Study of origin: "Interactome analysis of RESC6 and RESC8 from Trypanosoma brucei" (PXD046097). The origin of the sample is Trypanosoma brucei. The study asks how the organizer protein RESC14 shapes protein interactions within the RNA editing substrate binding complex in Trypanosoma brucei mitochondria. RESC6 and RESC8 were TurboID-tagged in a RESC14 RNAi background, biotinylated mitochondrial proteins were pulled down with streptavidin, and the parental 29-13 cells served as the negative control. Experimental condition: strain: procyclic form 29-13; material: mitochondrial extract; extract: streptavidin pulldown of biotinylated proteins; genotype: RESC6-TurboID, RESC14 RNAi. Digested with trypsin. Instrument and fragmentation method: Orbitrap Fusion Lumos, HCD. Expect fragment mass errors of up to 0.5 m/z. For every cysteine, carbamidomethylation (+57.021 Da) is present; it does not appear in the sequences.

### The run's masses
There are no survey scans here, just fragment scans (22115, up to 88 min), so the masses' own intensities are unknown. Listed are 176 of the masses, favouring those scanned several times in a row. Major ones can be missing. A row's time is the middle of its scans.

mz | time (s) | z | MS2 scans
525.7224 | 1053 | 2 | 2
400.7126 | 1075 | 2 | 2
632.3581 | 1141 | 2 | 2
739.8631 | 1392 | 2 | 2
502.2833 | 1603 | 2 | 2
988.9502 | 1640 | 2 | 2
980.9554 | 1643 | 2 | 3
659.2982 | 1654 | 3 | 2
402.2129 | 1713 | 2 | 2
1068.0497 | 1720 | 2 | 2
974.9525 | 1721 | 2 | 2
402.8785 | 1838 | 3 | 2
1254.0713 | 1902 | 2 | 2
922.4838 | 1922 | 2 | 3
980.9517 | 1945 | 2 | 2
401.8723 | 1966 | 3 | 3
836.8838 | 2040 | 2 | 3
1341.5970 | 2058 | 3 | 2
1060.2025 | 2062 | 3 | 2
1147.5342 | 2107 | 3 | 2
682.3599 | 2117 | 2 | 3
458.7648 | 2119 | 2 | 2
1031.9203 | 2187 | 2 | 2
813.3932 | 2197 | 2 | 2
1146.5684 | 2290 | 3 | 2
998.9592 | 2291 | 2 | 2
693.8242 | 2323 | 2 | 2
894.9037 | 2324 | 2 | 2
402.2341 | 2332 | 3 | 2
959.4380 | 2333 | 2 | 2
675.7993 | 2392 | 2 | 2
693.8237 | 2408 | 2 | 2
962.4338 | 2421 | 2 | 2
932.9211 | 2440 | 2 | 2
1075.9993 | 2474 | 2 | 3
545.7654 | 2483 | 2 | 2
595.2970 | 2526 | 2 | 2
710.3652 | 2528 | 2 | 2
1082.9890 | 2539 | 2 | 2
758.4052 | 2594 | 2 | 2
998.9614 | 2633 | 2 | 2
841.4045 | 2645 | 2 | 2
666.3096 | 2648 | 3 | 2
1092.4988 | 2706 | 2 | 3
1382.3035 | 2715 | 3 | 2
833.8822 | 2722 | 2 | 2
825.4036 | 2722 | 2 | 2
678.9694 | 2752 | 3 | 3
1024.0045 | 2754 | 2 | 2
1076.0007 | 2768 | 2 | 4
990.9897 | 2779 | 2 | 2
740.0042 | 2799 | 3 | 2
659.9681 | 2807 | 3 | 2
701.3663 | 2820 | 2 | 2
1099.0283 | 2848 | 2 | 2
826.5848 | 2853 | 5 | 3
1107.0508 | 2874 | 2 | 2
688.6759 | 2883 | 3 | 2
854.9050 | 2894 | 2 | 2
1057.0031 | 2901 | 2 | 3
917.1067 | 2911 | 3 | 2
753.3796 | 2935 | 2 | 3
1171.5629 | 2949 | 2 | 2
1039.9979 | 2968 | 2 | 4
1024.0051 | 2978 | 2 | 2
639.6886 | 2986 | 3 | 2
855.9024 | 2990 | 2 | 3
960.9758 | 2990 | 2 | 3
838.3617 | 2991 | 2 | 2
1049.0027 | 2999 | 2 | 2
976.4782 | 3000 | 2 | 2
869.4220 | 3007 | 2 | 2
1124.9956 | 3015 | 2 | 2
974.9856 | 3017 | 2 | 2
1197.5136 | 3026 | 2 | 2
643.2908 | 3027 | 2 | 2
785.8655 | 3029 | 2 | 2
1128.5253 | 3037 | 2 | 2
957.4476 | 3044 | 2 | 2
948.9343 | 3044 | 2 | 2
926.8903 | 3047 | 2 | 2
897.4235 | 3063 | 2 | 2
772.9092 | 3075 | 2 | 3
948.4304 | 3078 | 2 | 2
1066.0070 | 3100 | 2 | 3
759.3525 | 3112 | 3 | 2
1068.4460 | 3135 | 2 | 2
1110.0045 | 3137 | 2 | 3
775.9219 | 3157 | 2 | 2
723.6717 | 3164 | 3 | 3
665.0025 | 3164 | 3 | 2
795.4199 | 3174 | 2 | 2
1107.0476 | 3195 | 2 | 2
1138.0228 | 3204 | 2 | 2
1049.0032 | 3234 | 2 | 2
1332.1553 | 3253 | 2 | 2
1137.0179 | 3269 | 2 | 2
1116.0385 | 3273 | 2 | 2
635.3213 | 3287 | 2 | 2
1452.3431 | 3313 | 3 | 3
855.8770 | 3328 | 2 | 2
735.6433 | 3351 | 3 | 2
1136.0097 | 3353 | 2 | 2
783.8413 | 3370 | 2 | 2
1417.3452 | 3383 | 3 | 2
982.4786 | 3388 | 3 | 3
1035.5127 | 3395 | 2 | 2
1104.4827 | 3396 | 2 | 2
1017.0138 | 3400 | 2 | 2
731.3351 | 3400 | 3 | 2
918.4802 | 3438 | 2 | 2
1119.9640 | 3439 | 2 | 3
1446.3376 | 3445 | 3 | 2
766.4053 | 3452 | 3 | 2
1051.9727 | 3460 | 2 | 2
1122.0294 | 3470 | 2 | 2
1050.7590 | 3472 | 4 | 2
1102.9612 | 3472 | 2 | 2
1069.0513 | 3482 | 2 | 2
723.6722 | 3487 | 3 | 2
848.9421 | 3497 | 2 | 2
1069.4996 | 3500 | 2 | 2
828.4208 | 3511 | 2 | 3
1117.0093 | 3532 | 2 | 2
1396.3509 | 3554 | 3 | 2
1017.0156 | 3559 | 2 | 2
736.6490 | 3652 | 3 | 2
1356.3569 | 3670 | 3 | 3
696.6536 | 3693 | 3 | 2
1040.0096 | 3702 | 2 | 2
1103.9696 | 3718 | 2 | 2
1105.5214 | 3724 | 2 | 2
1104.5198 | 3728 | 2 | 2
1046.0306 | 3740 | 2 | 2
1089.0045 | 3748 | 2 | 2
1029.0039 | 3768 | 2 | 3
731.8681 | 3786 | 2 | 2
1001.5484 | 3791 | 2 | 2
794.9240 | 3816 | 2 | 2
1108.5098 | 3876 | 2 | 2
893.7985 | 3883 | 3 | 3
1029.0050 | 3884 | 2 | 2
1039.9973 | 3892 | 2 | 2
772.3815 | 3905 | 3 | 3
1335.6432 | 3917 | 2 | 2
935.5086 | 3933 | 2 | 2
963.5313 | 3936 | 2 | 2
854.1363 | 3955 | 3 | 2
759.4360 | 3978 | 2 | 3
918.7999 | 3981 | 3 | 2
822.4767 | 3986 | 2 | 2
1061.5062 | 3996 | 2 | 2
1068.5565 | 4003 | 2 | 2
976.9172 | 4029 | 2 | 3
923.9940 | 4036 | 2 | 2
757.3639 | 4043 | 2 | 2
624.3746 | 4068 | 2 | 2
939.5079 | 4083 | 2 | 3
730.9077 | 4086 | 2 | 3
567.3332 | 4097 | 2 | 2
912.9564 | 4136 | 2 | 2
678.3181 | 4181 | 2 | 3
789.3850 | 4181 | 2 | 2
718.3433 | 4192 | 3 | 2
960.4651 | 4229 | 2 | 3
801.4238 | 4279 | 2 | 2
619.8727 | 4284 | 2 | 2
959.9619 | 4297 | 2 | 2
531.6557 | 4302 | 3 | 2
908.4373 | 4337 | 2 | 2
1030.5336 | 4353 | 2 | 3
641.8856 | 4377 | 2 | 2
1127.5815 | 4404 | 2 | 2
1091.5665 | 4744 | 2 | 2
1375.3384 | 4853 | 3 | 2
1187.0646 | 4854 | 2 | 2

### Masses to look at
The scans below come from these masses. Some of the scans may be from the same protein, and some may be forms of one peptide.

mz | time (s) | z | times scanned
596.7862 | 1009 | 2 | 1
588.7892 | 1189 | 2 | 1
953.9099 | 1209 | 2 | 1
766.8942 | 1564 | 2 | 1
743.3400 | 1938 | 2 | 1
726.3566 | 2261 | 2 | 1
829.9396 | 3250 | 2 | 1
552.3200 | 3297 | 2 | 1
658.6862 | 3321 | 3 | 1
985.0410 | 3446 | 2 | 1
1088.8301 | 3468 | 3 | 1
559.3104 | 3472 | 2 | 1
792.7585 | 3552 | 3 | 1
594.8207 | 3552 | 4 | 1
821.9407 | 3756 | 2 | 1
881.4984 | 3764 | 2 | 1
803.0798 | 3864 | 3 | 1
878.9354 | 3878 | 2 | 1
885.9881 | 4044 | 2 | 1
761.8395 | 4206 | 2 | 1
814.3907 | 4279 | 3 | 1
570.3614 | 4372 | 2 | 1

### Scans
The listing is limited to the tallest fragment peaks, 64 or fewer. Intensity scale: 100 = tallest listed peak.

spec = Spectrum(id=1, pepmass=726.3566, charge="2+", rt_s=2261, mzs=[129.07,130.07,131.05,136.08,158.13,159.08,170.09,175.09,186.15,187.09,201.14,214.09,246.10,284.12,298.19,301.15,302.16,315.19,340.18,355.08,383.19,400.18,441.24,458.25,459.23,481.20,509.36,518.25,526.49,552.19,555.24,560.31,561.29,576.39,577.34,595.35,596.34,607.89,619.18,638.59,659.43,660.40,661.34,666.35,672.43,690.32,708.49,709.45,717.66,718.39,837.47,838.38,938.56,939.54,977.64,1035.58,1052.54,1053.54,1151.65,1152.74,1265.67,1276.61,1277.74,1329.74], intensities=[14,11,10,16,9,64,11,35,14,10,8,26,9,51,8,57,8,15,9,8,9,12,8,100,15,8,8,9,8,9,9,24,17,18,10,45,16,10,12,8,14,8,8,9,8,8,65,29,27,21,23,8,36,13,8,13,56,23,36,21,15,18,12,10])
ID: WNVNTELHPADR, probability 99%
Fragment annotation:
* 158.13 = y1-NH3+
* 175.09 = y1+
* 284.12 = b2-NH3+
* 301.15 = b2+
* 383.19 = b3-NH3+
* 400.18 = b3+
* 441.24 = y4-NH3+
* 458.25 = y4+
* 459.23 = y4+ isotope
* 576.39 = y10++
* 595.35 = y5+
* 596.34 = y5+ isotope
* 690.32 = y6-H2O+
* 708.49 = y6+
* 709.45 = y6+ isotope
* 717.66 = parent-H2O++
* 837.47 = y7+
* 838.38 = y7+ isotope
* 938.56 = y8+
* 939.54 = y8+ isotope
* 977.64 = b8-NH3+
* 1052.54 = y9+
* 1053.54 = y9+ isotope
* 1151.65 = y10+
* 1152.74 = y10+ isotope
* 1265.67 = y11+

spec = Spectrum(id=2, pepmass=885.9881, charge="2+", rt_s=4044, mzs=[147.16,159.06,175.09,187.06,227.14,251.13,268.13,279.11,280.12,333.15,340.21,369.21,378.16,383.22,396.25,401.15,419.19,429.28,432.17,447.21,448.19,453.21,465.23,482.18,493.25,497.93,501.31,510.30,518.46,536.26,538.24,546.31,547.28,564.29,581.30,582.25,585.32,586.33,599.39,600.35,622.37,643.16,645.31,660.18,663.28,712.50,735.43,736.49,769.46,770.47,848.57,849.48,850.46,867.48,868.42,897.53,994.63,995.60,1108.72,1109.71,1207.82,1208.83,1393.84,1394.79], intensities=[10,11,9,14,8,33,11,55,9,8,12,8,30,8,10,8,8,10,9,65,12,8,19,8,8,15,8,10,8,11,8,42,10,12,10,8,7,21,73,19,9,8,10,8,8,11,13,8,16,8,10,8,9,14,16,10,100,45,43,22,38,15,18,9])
ID: DYVSVVNPGAGLPEILK, probability 99%
Fragment annotation:
* 147.16 = y1+
* 251.13 = a2+
* 279.11 = b2+
* 378.16 = b3+
* 447.21 = b4-H2O+
* 448.19 = b4-H2O+ isotope
* 465.23 = b4+
* 497.93 = y10++
* 536.26 = a5+
* 546.31 = b5-H2O+
* 547.28 = b5-H2O+ isotope
* 564.29 = b5+
* 581.30 = y5-H2O+
* 599.39 = y5+
* 600.35 = y5+ isotope
* 645.31 = b6-H2O+
* 663.28 = b6+
* 712.50 = y6+
* 769.46 = y7+
* 770.47 = y7+ isotope
* 897.53 = y9+
* 994.63 = y10+
* 995.60 = y10+ isotope
* 1108.72 = y11+
* 1109.71 = y11+ isotope
* 1207.82 = y12+
* 1208.83 = y12+ isotope
* 1393.84 = y14+
* 1394.79 = y14+ isotope

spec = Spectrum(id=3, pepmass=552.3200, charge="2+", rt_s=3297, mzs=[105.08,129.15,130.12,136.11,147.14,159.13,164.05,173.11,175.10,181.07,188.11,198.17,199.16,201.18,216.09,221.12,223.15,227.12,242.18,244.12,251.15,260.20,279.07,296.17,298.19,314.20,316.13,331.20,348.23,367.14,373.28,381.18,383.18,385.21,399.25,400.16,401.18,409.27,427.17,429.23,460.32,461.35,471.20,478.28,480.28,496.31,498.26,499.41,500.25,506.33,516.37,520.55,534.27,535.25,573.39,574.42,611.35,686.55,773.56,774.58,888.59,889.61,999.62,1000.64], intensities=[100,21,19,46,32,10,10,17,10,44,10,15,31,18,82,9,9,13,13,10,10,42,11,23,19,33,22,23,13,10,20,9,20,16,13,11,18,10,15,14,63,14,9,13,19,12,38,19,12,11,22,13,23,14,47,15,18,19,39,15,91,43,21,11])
ID: SQDSIISILK, probability 99%
Fragment annotation:
* 129.15 = y1-H2O+
* 147.14 = y1+
* 188.11 = a2+
* 198.17 = b2-H2O+
* 199.16 = b2-NH3+
* 216.09 = b2+
* 242.18 = y2-H2O+
* 260.20 = y2+
* 314.20 = b3-NH3+
* 331.20 = b3+
* 373.28 = y3+
* 401.18 = b4-NH3+
* 460.32 = y4+
* 461.35 = y4+ isotope
* 573.39 = y5+
* 574.42 = y5+ isotope
* 686.55 = y6+
* 773.56 = y7+
* 774.58 = y7+ isotope
* 888.59 = y8+
* 889.61 = y8+ isotope
* 999.62 = y9-NH3+
* 1000.64 = y9-NH3+ isotope

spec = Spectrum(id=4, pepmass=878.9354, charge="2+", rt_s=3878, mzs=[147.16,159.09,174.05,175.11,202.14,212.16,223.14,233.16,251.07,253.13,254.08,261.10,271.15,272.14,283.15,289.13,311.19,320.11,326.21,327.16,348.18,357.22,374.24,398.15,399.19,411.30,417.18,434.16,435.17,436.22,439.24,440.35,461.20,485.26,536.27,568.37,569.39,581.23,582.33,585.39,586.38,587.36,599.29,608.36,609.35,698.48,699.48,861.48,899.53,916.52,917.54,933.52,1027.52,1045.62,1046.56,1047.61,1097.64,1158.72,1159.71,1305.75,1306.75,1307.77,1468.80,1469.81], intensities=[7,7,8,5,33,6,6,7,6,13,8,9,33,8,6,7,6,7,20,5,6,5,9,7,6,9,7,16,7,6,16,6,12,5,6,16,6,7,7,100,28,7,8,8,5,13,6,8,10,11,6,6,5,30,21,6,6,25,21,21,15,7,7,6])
ID: NSSYFIEW(+31.99)IPNNIK, probability 90%
Fragment annotation:
* 147.16 = y1+
* 174.05 = a2+
* 202.14 = b2+
* 261.10 = a3+
* 271.15 = b3-H2O+
* 289.13 = b3+
* 357.22 = y3-NH3+
* 374.24 = y3+
* 434.16 = b4-H2O+
* 568.37 = y5-NH3+
* 569.39 = y5-NH3+ isotope
* 581.23 = b5-H2O+
* 585.39 = y5+
* 586.38 = y5+ isotope
* 599.29 = b5+
* 698.48 = y6+
* 699.48 = y6+ isotope
* 899.53 = y7-NH3+
* 916.52 = y7+
* 917.54 = y7+ isotope
* 1027.52 = y8-H2O+
* 1045.62 = y8+
* 1046.56 = y8+ isotope
* 1158.72 = y9+
* 1159.71 = y9+ isotope
* 1305.75 = y10+
* 1306.75 = y10+ isotope
* 1468.80 = y11+

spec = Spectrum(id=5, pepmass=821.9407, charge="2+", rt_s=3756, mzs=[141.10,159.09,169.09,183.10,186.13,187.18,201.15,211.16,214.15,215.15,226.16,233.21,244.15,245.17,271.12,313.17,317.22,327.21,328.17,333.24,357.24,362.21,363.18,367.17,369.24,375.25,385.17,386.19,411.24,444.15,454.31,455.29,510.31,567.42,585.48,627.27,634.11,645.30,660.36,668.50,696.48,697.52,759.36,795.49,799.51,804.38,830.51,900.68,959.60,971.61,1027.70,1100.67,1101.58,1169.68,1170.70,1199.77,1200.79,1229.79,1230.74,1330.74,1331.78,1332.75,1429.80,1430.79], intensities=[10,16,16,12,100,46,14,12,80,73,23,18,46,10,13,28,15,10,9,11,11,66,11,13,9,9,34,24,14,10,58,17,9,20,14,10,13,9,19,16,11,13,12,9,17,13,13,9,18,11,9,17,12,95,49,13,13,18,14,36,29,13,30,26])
ID: NVVTSDDLMTLPLPK, probability 99%
Fragment annotation:
* 186.13 = a2+
* 214.15 = b2+
* 226.16 = y2-H2O+
* 244.15 = y2+
* 313.17 = b3+
* 357.24 = y3+
* 454.31 = y4+
* 455.29 = y4+ isotope
* 567.42 = y5+
* 668.50 = y6+
* 799.51 = y7+
* 1027.70 = y9+
* 1229.79 = y11+
* 1230.74 = y11+ isotope
* 1330.74 = y12+
* 1331.78 = y12+ isotope
* 1429.80 = y13+
* 1430.79 = y13+ isotope

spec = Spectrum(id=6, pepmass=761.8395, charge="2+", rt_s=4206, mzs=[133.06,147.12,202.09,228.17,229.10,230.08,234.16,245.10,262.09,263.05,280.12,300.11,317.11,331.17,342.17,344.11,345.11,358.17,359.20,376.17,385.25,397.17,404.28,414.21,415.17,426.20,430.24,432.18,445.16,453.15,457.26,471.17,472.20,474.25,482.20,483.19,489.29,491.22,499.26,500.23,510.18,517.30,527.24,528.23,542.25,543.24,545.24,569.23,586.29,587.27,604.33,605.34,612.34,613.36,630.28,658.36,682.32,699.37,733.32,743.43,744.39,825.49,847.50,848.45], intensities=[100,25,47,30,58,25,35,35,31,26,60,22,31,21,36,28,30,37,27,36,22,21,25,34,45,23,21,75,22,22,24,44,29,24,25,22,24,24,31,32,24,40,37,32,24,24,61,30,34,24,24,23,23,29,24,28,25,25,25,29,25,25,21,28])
ID: SNDDLLDELNNFN, probability 99%
Fragment annotation:
* 133.06 = y1+
* 202.09 = b2+
* 262.09 = y2-H2O+
* 280.12 = y2+
* 300.11 = b3-NH3+
* 317.11 = b3+
* 376.17 = y3-H2O+
* 414.21 = b4-H2O+
* 432.18 = b4+
* 491.22 = y4-NH3+
* 527.24 = b5-H2O+
* 545.24 = b5+
* 630.28 = a6+
* 658.36 = b6+
* 733.32 = y6-NH3+

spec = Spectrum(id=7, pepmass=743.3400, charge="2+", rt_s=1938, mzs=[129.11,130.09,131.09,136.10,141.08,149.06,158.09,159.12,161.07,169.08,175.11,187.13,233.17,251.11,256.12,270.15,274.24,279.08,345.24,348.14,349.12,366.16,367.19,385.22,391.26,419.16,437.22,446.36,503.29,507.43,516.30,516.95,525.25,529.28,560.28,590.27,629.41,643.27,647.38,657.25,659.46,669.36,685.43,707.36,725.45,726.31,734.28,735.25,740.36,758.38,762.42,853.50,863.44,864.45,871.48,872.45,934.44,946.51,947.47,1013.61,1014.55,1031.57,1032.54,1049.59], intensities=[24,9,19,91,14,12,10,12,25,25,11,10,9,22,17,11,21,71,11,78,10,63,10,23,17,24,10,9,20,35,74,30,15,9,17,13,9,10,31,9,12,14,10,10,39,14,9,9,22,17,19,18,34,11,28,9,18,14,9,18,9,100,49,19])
ID: no reliable match

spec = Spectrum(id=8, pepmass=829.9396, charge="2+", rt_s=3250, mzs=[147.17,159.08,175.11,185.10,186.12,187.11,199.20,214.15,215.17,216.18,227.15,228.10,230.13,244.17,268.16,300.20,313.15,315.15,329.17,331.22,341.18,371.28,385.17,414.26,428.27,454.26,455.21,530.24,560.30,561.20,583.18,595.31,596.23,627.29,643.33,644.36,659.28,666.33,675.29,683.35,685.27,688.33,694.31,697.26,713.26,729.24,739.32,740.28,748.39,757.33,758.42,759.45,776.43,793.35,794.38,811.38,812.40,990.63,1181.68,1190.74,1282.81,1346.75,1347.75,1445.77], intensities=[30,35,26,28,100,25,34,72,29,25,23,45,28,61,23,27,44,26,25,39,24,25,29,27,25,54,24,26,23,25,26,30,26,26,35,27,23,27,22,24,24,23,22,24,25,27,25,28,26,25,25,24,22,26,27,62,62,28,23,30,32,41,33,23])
Compared with scan 5, this peptide measures about 16.00 Da heavier. Shared peaks include that scan's b2+, b3+, y2+ and y4+. Shifted by that mass: that scan's y12+ to 1346.75, y13+ to 1445.77.
ID: NVVTSDDLM(+15.99)TLPLPK, probability 90%
Fragment annotation:
* 147.17 = y1+
* 186.12 = a2+
* 214.15 = b2+
* 227.15 = y2-NH3+
* 244.17 = y2+
* 313.15 = b3+
* 414.26 = b4+
* 454.26 = y4+
* 713.26 = b7-H2O+
* 1346.75 = y12+
* 1347.75 = y12+ isotope
* 1445.77 = y13+

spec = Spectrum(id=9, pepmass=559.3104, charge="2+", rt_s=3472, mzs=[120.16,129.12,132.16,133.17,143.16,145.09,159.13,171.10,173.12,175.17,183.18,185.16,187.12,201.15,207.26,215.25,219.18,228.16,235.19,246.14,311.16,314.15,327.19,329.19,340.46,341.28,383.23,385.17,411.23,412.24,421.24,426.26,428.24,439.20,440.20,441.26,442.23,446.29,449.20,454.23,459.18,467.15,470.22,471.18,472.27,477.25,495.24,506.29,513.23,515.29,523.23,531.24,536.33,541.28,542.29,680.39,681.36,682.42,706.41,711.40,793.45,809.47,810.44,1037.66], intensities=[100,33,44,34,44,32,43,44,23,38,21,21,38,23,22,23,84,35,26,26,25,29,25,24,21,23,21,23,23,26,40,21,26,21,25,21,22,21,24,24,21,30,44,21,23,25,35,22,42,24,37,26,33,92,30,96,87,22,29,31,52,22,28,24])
ID: unidentified

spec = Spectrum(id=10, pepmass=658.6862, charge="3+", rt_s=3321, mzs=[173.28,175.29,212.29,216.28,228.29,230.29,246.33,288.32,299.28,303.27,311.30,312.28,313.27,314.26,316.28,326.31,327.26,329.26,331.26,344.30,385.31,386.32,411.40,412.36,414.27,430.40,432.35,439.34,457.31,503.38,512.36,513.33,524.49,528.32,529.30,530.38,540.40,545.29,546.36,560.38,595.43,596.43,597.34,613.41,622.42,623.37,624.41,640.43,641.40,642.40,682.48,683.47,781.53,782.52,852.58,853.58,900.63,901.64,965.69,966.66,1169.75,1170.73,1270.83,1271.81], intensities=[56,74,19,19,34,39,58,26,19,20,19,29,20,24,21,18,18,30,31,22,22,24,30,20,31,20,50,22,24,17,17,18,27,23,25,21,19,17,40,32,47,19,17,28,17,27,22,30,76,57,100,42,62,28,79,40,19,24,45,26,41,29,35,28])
ID: TASSGATQTGFLAVSALVHR, probability 99%
Fragment annotation:
* 173.28 = b2+
* 175.29 = y1+
* 312.28 = y2+
* 329.26 = b4-H2O+
* 386.32 = b5-H2O+
* 411.40 = y3+
* 457.31 = b6-H2O+
* 524.49 = y4+
* 595.43 = y5+
* 596.43 = y5+ isotope
* 682.48 = y6+
* 683.47 = y6+ isotope
* 781.53 = y7+
* 852.58 = y8+
* 853.58 = y8+ isotope
* 900.63 = b19++
* 901.64 = y18++
* 965.69 = y9+
* 966.66 = y9+ isotope
* 1169.75 = y11+
* 1170.73 = y11+ isotope
* 1270.83 = y12+
* 1271.81 = y12+ isotope

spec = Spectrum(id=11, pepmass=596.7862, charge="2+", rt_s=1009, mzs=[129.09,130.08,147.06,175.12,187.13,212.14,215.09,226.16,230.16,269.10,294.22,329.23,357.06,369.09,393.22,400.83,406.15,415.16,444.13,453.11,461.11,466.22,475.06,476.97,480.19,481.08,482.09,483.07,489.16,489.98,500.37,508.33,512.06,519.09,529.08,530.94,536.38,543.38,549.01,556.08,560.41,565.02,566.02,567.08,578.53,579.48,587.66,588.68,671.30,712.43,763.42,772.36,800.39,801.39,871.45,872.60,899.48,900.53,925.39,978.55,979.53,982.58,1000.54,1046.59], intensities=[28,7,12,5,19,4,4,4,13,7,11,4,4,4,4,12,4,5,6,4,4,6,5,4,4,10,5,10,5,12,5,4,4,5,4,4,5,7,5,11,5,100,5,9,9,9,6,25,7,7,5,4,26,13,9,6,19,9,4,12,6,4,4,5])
ID: REEQQEVM(+15.99)K, probability 99%
Fragment annotation:
* 129.09 = y1-H2O+ or a1+
* 147.06 = y1+
* 269.10 = b2-NH3+
* 294.22 = y2+
* 393.22 = y3+
* 400.83 = b6++
* 415.16 = b3+
* 543.38 = b4+
* 671.30 = b5+
* 772.36 = a6+
* 800.39 = b6+
* 801.39 = b6+ isotope
* 871.45 = a7+
* 899.48 = b7+
* 900.53 = b7+ isotope
* 1046.59 = b8+

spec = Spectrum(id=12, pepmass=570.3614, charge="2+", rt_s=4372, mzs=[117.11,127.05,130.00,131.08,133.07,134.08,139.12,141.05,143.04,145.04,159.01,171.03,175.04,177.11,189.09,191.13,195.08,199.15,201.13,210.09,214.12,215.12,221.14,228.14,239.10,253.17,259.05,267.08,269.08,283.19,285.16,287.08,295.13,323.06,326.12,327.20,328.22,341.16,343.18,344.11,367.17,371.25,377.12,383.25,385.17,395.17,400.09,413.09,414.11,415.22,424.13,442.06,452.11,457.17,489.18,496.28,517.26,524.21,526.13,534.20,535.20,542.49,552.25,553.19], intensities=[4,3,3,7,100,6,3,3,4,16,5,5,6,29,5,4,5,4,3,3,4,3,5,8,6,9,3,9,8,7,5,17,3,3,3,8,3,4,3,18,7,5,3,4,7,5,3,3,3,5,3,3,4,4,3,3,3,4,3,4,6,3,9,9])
ID: unknown

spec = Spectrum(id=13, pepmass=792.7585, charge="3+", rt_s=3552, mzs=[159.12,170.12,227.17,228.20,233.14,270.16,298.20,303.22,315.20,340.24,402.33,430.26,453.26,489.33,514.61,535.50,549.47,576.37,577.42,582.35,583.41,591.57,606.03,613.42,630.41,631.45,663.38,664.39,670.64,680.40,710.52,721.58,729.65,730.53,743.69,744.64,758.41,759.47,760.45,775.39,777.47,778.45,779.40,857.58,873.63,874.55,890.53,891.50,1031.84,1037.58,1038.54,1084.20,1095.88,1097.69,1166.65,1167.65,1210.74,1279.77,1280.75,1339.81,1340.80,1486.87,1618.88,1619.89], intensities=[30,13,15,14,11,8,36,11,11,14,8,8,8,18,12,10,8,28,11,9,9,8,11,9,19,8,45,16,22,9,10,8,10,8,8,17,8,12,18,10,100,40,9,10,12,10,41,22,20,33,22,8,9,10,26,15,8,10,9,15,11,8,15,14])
ID: WKDTVKPEILEFLNSSSVAGR, probability 99%
Fragment annotation:
* 159.12 = imm W
* 298.20 = b2-NH3+
* 303.22 = y3+
* 315.20 = b2+
* 402.33 = y4+
* 430.26 = b3+
* 489.33 = y5+
* 549.47 = b9++
* 576.37 = y6+
* 577.42 = y6+ isotope
* 606.03 = b10++
* 613.42 = b5-NH3+
* 630.41 = b5+
* 631.45 = b5+ isotope
* 663.38 = y7+
* 664.39 = y7+ isotope
* 670.64 = b11++
* 758.41 = b6+
* 759.47 = y8-H2O+
* 760.45 = y8-NH3+
* 777.47 = y8+
* 778.45 = y8+ isotope
* 857.58 = b14++
* 890.53 = y9+
* 891.50 = y9+ isotope
* 1031.84 = y19++
* 1037.58 = y10+ or b18++
* 1095.88 = y20++
* 1097.69 = b9+
* 1166.65 = y11+
* 1167.65 = y11+ isotope
* 1210.74 = b10+
* 1279.77 = y12+
* 1280.75 = y12+ isotope
* 1339.81 = b11+
* 1340.80 = b11+ isotope
* 1486.87 = b12+
* 1618.88 = y15+
* 1619.89 = y15+ isotope

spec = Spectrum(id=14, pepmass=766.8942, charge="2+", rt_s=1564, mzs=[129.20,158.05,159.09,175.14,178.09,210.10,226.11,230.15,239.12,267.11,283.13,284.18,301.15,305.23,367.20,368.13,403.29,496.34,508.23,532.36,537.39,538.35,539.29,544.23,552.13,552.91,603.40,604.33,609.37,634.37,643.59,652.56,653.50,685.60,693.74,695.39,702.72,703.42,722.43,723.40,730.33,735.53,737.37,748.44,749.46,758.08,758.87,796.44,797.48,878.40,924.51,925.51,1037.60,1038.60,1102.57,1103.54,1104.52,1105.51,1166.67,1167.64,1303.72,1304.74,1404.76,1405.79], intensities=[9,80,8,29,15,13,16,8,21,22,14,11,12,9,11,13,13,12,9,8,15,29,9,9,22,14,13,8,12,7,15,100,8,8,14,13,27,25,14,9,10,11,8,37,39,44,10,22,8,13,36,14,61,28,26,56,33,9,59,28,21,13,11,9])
ID: KTHELQTYEVER, probability 99%
Fragment annotation:
* 175.14 = y1+
* 230.15 = b2+
* 367.20 = b3+
* 403.29 = y3+
* 496.34 = b4+
* 532.36 = y4+
* 609.37 = b5+
* 652.56 = y10++
* 695.39 = y5+
* 737.37 = b6+
* 758.08 = parent-H2O++
* 796.44 = y6+
* 797.48 = y6+ isotope
* 924.51 = y7+
* 925.51 = y7+ isotope
* 1037.60 = y8+
* 1038.60 = y8+ isotope
* 1102.57 = a9+
* 1166.67 = y9+
* 1167.64 = y9+ isotope
* 1303.72 = y10+
* 1304.74 = y10+ isotope
* 1404.76 = y11+
* 1405.79 = y11+ isotope

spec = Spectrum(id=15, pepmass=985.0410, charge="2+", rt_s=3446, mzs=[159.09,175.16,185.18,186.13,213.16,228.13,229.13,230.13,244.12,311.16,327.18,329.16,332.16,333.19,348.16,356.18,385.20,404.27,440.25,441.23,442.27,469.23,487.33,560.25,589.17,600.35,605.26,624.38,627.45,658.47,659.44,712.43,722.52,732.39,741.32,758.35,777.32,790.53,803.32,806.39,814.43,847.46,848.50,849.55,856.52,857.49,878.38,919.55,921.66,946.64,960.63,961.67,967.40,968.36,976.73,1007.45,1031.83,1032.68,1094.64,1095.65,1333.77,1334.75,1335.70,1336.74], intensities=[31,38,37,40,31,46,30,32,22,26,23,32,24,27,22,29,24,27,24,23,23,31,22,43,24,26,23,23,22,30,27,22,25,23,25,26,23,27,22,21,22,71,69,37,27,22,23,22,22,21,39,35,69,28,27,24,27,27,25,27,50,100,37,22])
ID: no peptide assigned

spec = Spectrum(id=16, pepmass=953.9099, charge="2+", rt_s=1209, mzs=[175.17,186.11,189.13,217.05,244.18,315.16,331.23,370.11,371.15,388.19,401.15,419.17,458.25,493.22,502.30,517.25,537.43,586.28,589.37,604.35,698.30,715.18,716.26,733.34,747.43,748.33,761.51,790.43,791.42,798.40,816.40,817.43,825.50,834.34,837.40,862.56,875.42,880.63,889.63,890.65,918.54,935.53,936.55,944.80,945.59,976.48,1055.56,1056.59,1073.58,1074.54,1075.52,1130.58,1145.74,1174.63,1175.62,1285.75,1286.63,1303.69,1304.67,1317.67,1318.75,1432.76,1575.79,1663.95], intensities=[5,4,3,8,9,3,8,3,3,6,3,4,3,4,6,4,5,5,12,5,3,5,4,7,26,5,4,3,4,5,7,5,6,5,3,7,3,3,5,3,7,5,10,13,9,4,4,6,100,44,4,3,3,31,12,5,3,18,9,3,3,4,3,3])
ID: SESDGQETPNDGTSGNGVR, probability 98%
Fragment annotation:
* 175.17 = y1+
* 189.13 = a2+
* 217.05 = b2+
* 331.23 = y3+
* 401.15 = b4-H2O+
* 419.17 = b4+
* 458.25 = b5-H2O+
* 502.30 = y5+
* 537.43 = y11++
* 586.28 = b6-H2O+
* 589.37 = y6+
* 604.35 = b6+
* 733.34 = b7+
* 747.43 = y8+
* 748.33 = y8+ isotope
* 816.40 = b8-H2O+
* 834.34 = b8+
* 862.56 = y9+
* 944.80 = parent-H2O++
* 976.48 = y10+
* 1055.56 = y11-H2O+
* 1056.59 = y11-NH3+
* 1073.58 = y11+
* 1074.54 = y11+ isotope
* 1174.63 = y12+
* 1175.62 = y12+ isotope
* 1285.75 = y13-H2O+
* 1303.69 = y13+
* 1304.67 = y13+ isotope

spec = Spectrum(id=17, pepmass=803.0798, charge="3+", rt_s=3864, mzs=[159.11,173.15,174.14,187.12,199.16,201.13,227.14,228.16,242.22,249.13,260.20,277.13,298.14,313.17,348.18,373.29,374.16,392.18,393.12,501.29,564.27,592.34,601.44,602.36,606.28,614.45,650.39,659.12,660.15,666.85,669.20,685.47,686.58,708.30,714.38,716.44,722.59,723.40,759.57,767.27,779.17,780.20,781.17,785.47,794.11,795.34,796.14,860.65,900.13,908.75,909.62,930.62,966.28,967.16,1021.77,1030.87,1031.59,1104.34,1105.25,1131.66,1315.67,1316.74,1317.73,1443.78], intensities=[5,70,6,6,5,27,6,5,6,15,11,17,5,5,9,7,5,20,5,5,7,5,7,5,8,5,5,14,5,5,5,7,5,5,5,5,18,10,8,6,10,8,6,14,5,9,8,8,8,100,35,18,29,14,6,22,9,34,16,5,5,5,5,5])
ID: SIFEDPEASDNDRFVALQLIK, probability 99%
Fragment annotation:
* 173.15 = a2+
* 187.12 = y3++
* 201.13 = b2+
* 242.22 = y2-H2O+
* 260.20 = y2+
* 348.18 = b3+
* 373.29 = y3+
* 501.29 = y4+
* 564.27 = a5+
* 592.34 = b5+
* 606.28 = y16+++
* 614.45 = y5+
* 659.12 = y11++
* 685.47 = y6+
* 716.44 = y12++
* 795.34 = y14++
* 908.75 = y16++
* 966.28 = y17++
* 1030.87 = y18++
* 1104.34 = y19++
* 1316.74 = y11+
* 1317.73 = y11+ isotope

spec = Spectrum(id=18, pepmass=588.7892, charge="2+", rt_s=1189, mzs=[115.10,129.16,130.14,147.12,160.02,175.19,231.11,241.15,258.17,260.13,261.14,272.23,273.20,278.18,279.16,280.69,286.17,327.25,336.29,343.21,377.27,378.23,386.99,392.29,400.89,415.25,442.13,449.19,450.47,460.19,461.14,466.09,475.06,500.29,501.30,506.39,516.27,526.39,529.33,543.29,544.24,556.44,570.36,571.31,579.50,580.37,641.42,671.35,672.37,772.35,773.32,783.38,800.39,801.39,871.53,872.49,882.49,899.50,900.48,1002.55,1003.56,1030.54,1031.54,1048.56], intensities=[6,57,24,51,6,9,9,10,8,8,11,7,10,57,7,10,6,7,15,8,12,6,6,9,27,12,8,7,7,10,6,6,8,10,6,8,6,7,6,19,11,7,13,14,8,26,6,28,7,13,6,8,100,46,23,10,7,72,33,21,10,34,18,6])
Against scan 11, this peptide measures about 15.99 Da lighter. Shared peaks include that scan's b3+, b4+, b5+, b6+, b6++, b7+ and y1+. Moved by the same mass: that scan's b8+ to 1030.54, y2+ to 278.18, y3+ to 377.27.
ID: REEQQEVMK, probability 99%
Fragment annotation:
* 129.16 = a1+
* 147.12 = y1+
* 258.17 = a2+
* 260.13 = y2-H2O+
* 261.14 = y2-NH3+
* 272.23 = b4++
* 278.18 = y2+
* 286.17 = b2+
* 336.29 = b5++
* 377.27 = y3+
* 400.89 = b6++
* 415.25 = b3+
* 506.39 = y4+
* 526.39 = b4-NH3+
* 543.29 = b4+
* 671.35 = b5+
* 672.37 = b5+ isotope
* 772.35 = a6+
* 783.38 = b6-NH3+
* 800.39 = b6+
* 801.39 = b6+ isotope
* 882.49 = b7-NH3+
* 899.50 = b7+
* 900.48 = b7+ isotope
* 1002.55 = a8+ or y8-H2O+
* 1030.54 = b8+
* 1031.54 = b8+ isotope

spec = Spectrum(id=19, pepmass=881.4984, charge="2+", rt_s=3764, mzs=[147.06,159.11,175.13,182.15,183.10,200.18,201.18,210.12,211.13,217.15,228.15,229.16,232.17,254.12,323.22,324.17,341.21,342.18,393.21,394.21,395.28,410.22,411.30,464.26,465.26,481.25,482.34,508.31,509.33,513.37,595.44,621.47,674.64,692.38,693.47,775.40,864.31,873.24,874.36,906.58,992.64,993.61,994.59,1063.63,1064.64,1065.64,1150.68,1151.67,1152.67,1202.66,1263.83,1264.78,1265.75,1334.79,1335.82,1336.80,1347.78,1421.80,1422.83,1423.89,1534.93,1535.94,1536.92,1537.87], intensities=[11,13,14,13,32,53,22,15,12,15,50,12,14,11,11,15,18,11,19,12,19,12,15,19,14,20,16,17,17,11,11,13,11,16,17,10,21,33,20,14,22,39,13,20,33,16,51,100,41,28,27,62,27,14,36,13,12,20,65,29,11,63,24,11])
ID: QVLSALSASNVALLYGR, probability 99%
Fragment annotation:
* 175.13 = y1+
* 200.18 = a2+
* 210.12 = b2-H2O+
* 228.15 = b2+
* 232.17 = y2+
* 323.22 = b3-H2O+
* 324.17 = b3-NH3+
* 341.21 = b3+
* 395.28 = y3+
* 410.22 = b4-H2O+
* 411.30 = b4-NH3+
* 481.25 = b5-H2O+
* 508.31 = y4+
* 595.44 = b6-NH3+
* 621.47 = y5+
* 692.38 = y6+
* 992.64 = y9+
* 1063.63 = y10+
* 1150.68 = y11+
* 1263.83 = y12+
* 1334.79 = y13+
* 1421.80 = y14+
* 1534.93 = y15+

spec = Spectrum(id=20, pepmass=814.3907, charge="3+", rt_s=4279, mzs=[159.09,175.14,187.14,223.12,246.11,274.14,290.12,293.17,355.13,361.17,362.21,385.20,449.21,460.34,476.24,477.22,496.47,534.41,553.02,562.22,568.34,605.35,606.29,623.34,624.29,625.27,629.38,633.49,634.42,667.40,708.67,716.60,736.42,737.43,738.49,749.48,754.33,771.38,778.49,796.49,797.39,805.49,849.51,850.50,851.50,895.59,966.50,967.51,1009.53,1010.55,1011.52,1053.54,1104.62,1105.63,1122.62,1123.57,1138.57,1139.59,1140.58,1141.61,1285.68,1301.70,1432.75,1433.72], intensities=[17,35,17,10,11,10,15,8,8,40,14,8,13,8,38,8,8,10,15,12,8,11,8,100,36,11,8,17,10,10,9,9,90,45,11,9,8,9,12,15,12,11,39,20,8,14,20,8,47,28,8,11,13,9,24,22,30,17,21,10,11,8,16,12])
ID: SVLPHVDFASSYECLLFDADR, probability 99%
Fragment annotation:
* 159.09 = a2+
* 175.14 = y1+
* 187.14 = b2+
* 290.12 = y2+
* 361.17 = y3+
* 362.21 = y3+ isotope
* 476.24 = y4+
* 477.22 = y4+ isotope
* 534.41 = b5+
* 605.35 = y5-H2O+
* 623.34 = y5+
* 624.29 = y5+ isotope
* 633.49 = b6+
* 736.42 = y6+
* 737.43 = y6+ isotope
* 849.51 = y7+
* 850.50 = y7+ isotope
* 895.59 = b8+
* 966.50 = b9+
* 967.51 = b9+ isotope
* 1009.53 = y8+
* 1010.55 = y8+ isotope
* 1053.54 = b10+
* 1122.62 = b11-H2O+
* 1123.57 = b11-H2O+ isotope
* 1138.57 = y9+
* 1139.59 = y9+ isotope
* 1140.58 = b11+
* 1141.61 = b11+ isotope
* 1285.68 = b12-H2O+
* 1301.70 = y10+
* 1432.75 = b13+
* 1433.72 = b13+ isotope

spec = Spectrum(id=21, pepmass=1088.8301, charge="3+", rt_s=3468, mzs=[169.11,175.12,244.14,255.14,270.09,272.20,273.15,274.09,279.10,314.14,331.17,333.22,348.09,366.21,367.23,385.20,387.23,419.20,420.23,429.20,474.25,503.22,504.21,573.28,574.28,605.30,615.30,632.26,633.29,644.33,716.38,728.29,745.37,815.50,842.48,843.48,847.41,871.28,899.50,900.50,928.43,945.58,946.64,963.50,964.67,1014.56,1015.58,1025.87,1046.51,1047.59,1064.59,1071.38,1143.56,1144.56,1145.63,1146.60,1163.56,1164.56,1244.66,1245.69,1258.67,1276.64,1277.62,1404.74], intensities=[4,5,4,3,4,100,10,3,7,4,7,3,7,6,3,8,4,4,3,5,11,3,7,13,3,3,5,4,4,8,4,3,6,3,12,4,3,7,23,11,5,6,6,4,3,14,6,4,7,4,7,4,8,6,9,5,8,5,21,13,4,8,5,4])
ID: SGVSPTDDGFTVIQSGEDDITEDGPTAVSDPR, probability 99%
Fragment annotation:
* 175.12 = y1+
* 244.14 = b3+
* 255.14 = y2-NH3+
* 272.20 = y2+
* 331.17 = b4+
* 387.23 = y3+
* 474.25 = y4+
* 573.28 = y5+
* 574.28 = y5+ isotope
* 745.37 = y7+
* 842.48 = y8+
* 843.48 = y8+ isotope
* 899.50 = y9+
* 900.50 = y9+ isotope
* 963.50 = b10+
* 1014.56 = y10+
* 1015.58 = y10+ isotope
* 1046.51 = b11-H2O+
* 1047.59 = b11-H2O+ isotope
* 1064.59 = b11+
* 1143.56 = y11+
* 1144.56 = y11+ isotope
* 1145.63 = b12-H2O+
* 1146.60 = b12-H2O+ isotope
* 1163.56 = b12+
* 1164.56 = b12+ isotope
* 1244.66 = y12+
* 1245.69 = y12+ isotope
* 1258.67 = b13-H2O+
* 1276.64 = b13+
* 1277.62 = b13+ isotope
* 1404.74 = b14+

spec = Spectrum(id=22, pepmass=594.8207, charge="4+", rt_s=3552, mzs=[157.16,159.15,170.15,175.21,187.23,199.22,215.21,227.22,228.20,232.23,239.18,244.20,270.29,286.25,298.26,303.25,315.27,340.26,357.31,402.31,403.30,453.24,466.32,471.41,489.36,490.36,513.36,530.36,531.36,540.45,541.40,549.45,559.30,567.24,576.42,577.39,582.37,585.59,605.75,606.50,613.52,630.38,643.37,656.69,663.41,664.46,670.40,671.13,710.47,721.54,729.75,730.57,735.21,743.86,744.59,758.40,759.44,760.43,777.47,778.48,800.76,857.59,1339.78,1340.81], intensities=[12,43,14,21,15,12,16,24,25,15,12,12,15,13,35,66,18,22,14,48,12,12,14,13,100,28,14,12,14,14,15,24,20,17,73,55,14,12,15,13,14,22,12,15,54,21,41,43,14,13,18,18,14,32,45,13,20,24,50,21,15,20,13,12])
Same neutral mass as scan 13, at another charge and at about the same time. Shared peaks include scan 13's b11++, b14++, y3+, y4+, y5+, y6+, y7+ and y8+.
ID: WKDTVKPEILEFLNSSSVAGR, probability 99%
Fragment annotation:
* 157.16 = y1-H2O+
* 159.15 = imm W
* 175.21 = y1+
* 215.21 = y2-NH3+
* 232.23 = y2+
* 286.25 = y3-NH3+
* 298.26 = b2-NH3+
* 303.25 = y3+
* 315.27 = b2+
* 402.31 = y4+
* 403.30 = y4+ isotope
* 489.36 = y5+
* 490.36 = y5+ isotope
* 513.36 = b4-H2O+
* 531.36 = b4+
* 549.45 = b9++
* 559.30 = y6-NH3+
* 576.42 = y6+
* 630.38 = b5+
* 663.41 = y7+
* 664.46 = y7+ isotope
* 670.40 = b11++
* 743.86 = b12++
* 758.40 = b6+
* 759.44 = y8-H2O+
* 760.43 = y8-NH3+
* 777.47 = y8+
* 778.48 = y8+ isotope
* 800.76 = b13++
* 857.59 = b14++
* 1339.78 = b11+
* 1340.81 = b11+ isotope

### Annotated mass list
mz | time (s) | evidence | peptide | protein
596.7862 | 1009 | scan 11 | REEQQEVM(+15.99)K | Tb06.2N9.620
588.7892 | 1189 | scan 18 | REEQQEVMK | Tb06.2N9.620
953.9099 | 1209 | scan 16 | SESDGQETPNDGTSGNGVR | Tb08.10K10.200
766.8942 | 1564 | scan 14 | KTHELQTYEVER | Tb08.10K10.200
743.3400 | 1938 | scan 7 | not assigned | -
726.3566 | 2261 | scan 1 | WNVNTELHPADR | trCOIV
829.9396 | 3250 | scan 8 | NVVTSDDLM(+15.99)TLPLPK | Tb08.10K10.200
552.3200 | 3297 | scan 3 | SQDSIISILK | Tb07.22O10.400
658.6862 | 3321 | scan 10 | TASSGATQTGFLAVSALVHR | DNA ligase, putative (Q384Z5)
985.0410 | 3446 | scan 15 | not assigned | -
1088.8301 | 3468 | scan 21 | SGVSPTDDGFTVIQSGEDDITEDGPTAVSDPR | Tb07.22O10.400
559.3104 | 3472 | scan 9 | not assigned | -
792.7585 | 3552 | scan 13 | WKDTVKPEILEFLNSSSVAGR | Tb07.22O10.400
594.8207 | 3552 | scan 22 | WKDTVKPEILEFLNSSSVAGR | Tb07.22O10.400
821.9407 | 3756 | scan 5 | NVVTSDDLMTLPLPK | Tb08.10K10.200
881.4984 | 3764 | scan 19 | QVLSALSASNVALLYGR | Tb08.10K10.200
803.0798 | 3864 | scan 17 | SIFEDPEASDNDRFVALQLIK | fumarate hydratase (Q385R3)
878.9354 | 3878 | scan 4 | NSSYFIEW(+31.99)IPNNIK | Tubulin beta chain (Q4GYY6)
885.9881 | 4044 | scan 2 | DYVSVVNPGAGLPEILK | fumarate hydratase (Q385R3)
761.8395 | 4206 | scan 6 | SNDDLLDELNNFN | Tb06.2N9.620
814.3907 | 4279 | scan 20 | SVLPHVDFASSYECLLFDADR | trCOIV
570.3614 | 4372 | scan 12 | not assigned | -

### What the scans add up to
- Scans 1 and 20: 2 peptides of Cytochrome C oxidase subunit IV (PMID:12467979) (trCOIV, Q4GYG7). These scans cover residues 86-106 and 201-212 of its 353 residues.
- Scans 2 and 17: 2 peptides of fumarate hydratase (Tb11.02.2700, Q385R3). These scans cover residues 39-55 and 86-106 of its 555 residues.
- Scans 3, 13, 21 and 22: 3 peptides of Dynamin-type G domain-containing protein (Tb07.22O10.400, Q57XN3). These scans cover residues 156-187, 524-544 and 557-566 of its 600 residues.
- Scans 5, 8, 14, 16 and 19: 4 peptides of Dihydrolipoamide dehydrogenase, point mutation (Tb08.10K10.200, Q57YU0). These scans cover residues 123-139, 186-200, 273-291 and 298-309 of its 546 residues.
- Scans 6, 11 and 18: 2 peptides of AAA+ ATPase domain-containing protein (Tb06.2N9.620, Q584X8). These scans cover residues 250-258 and 458-470 of its 470 residues.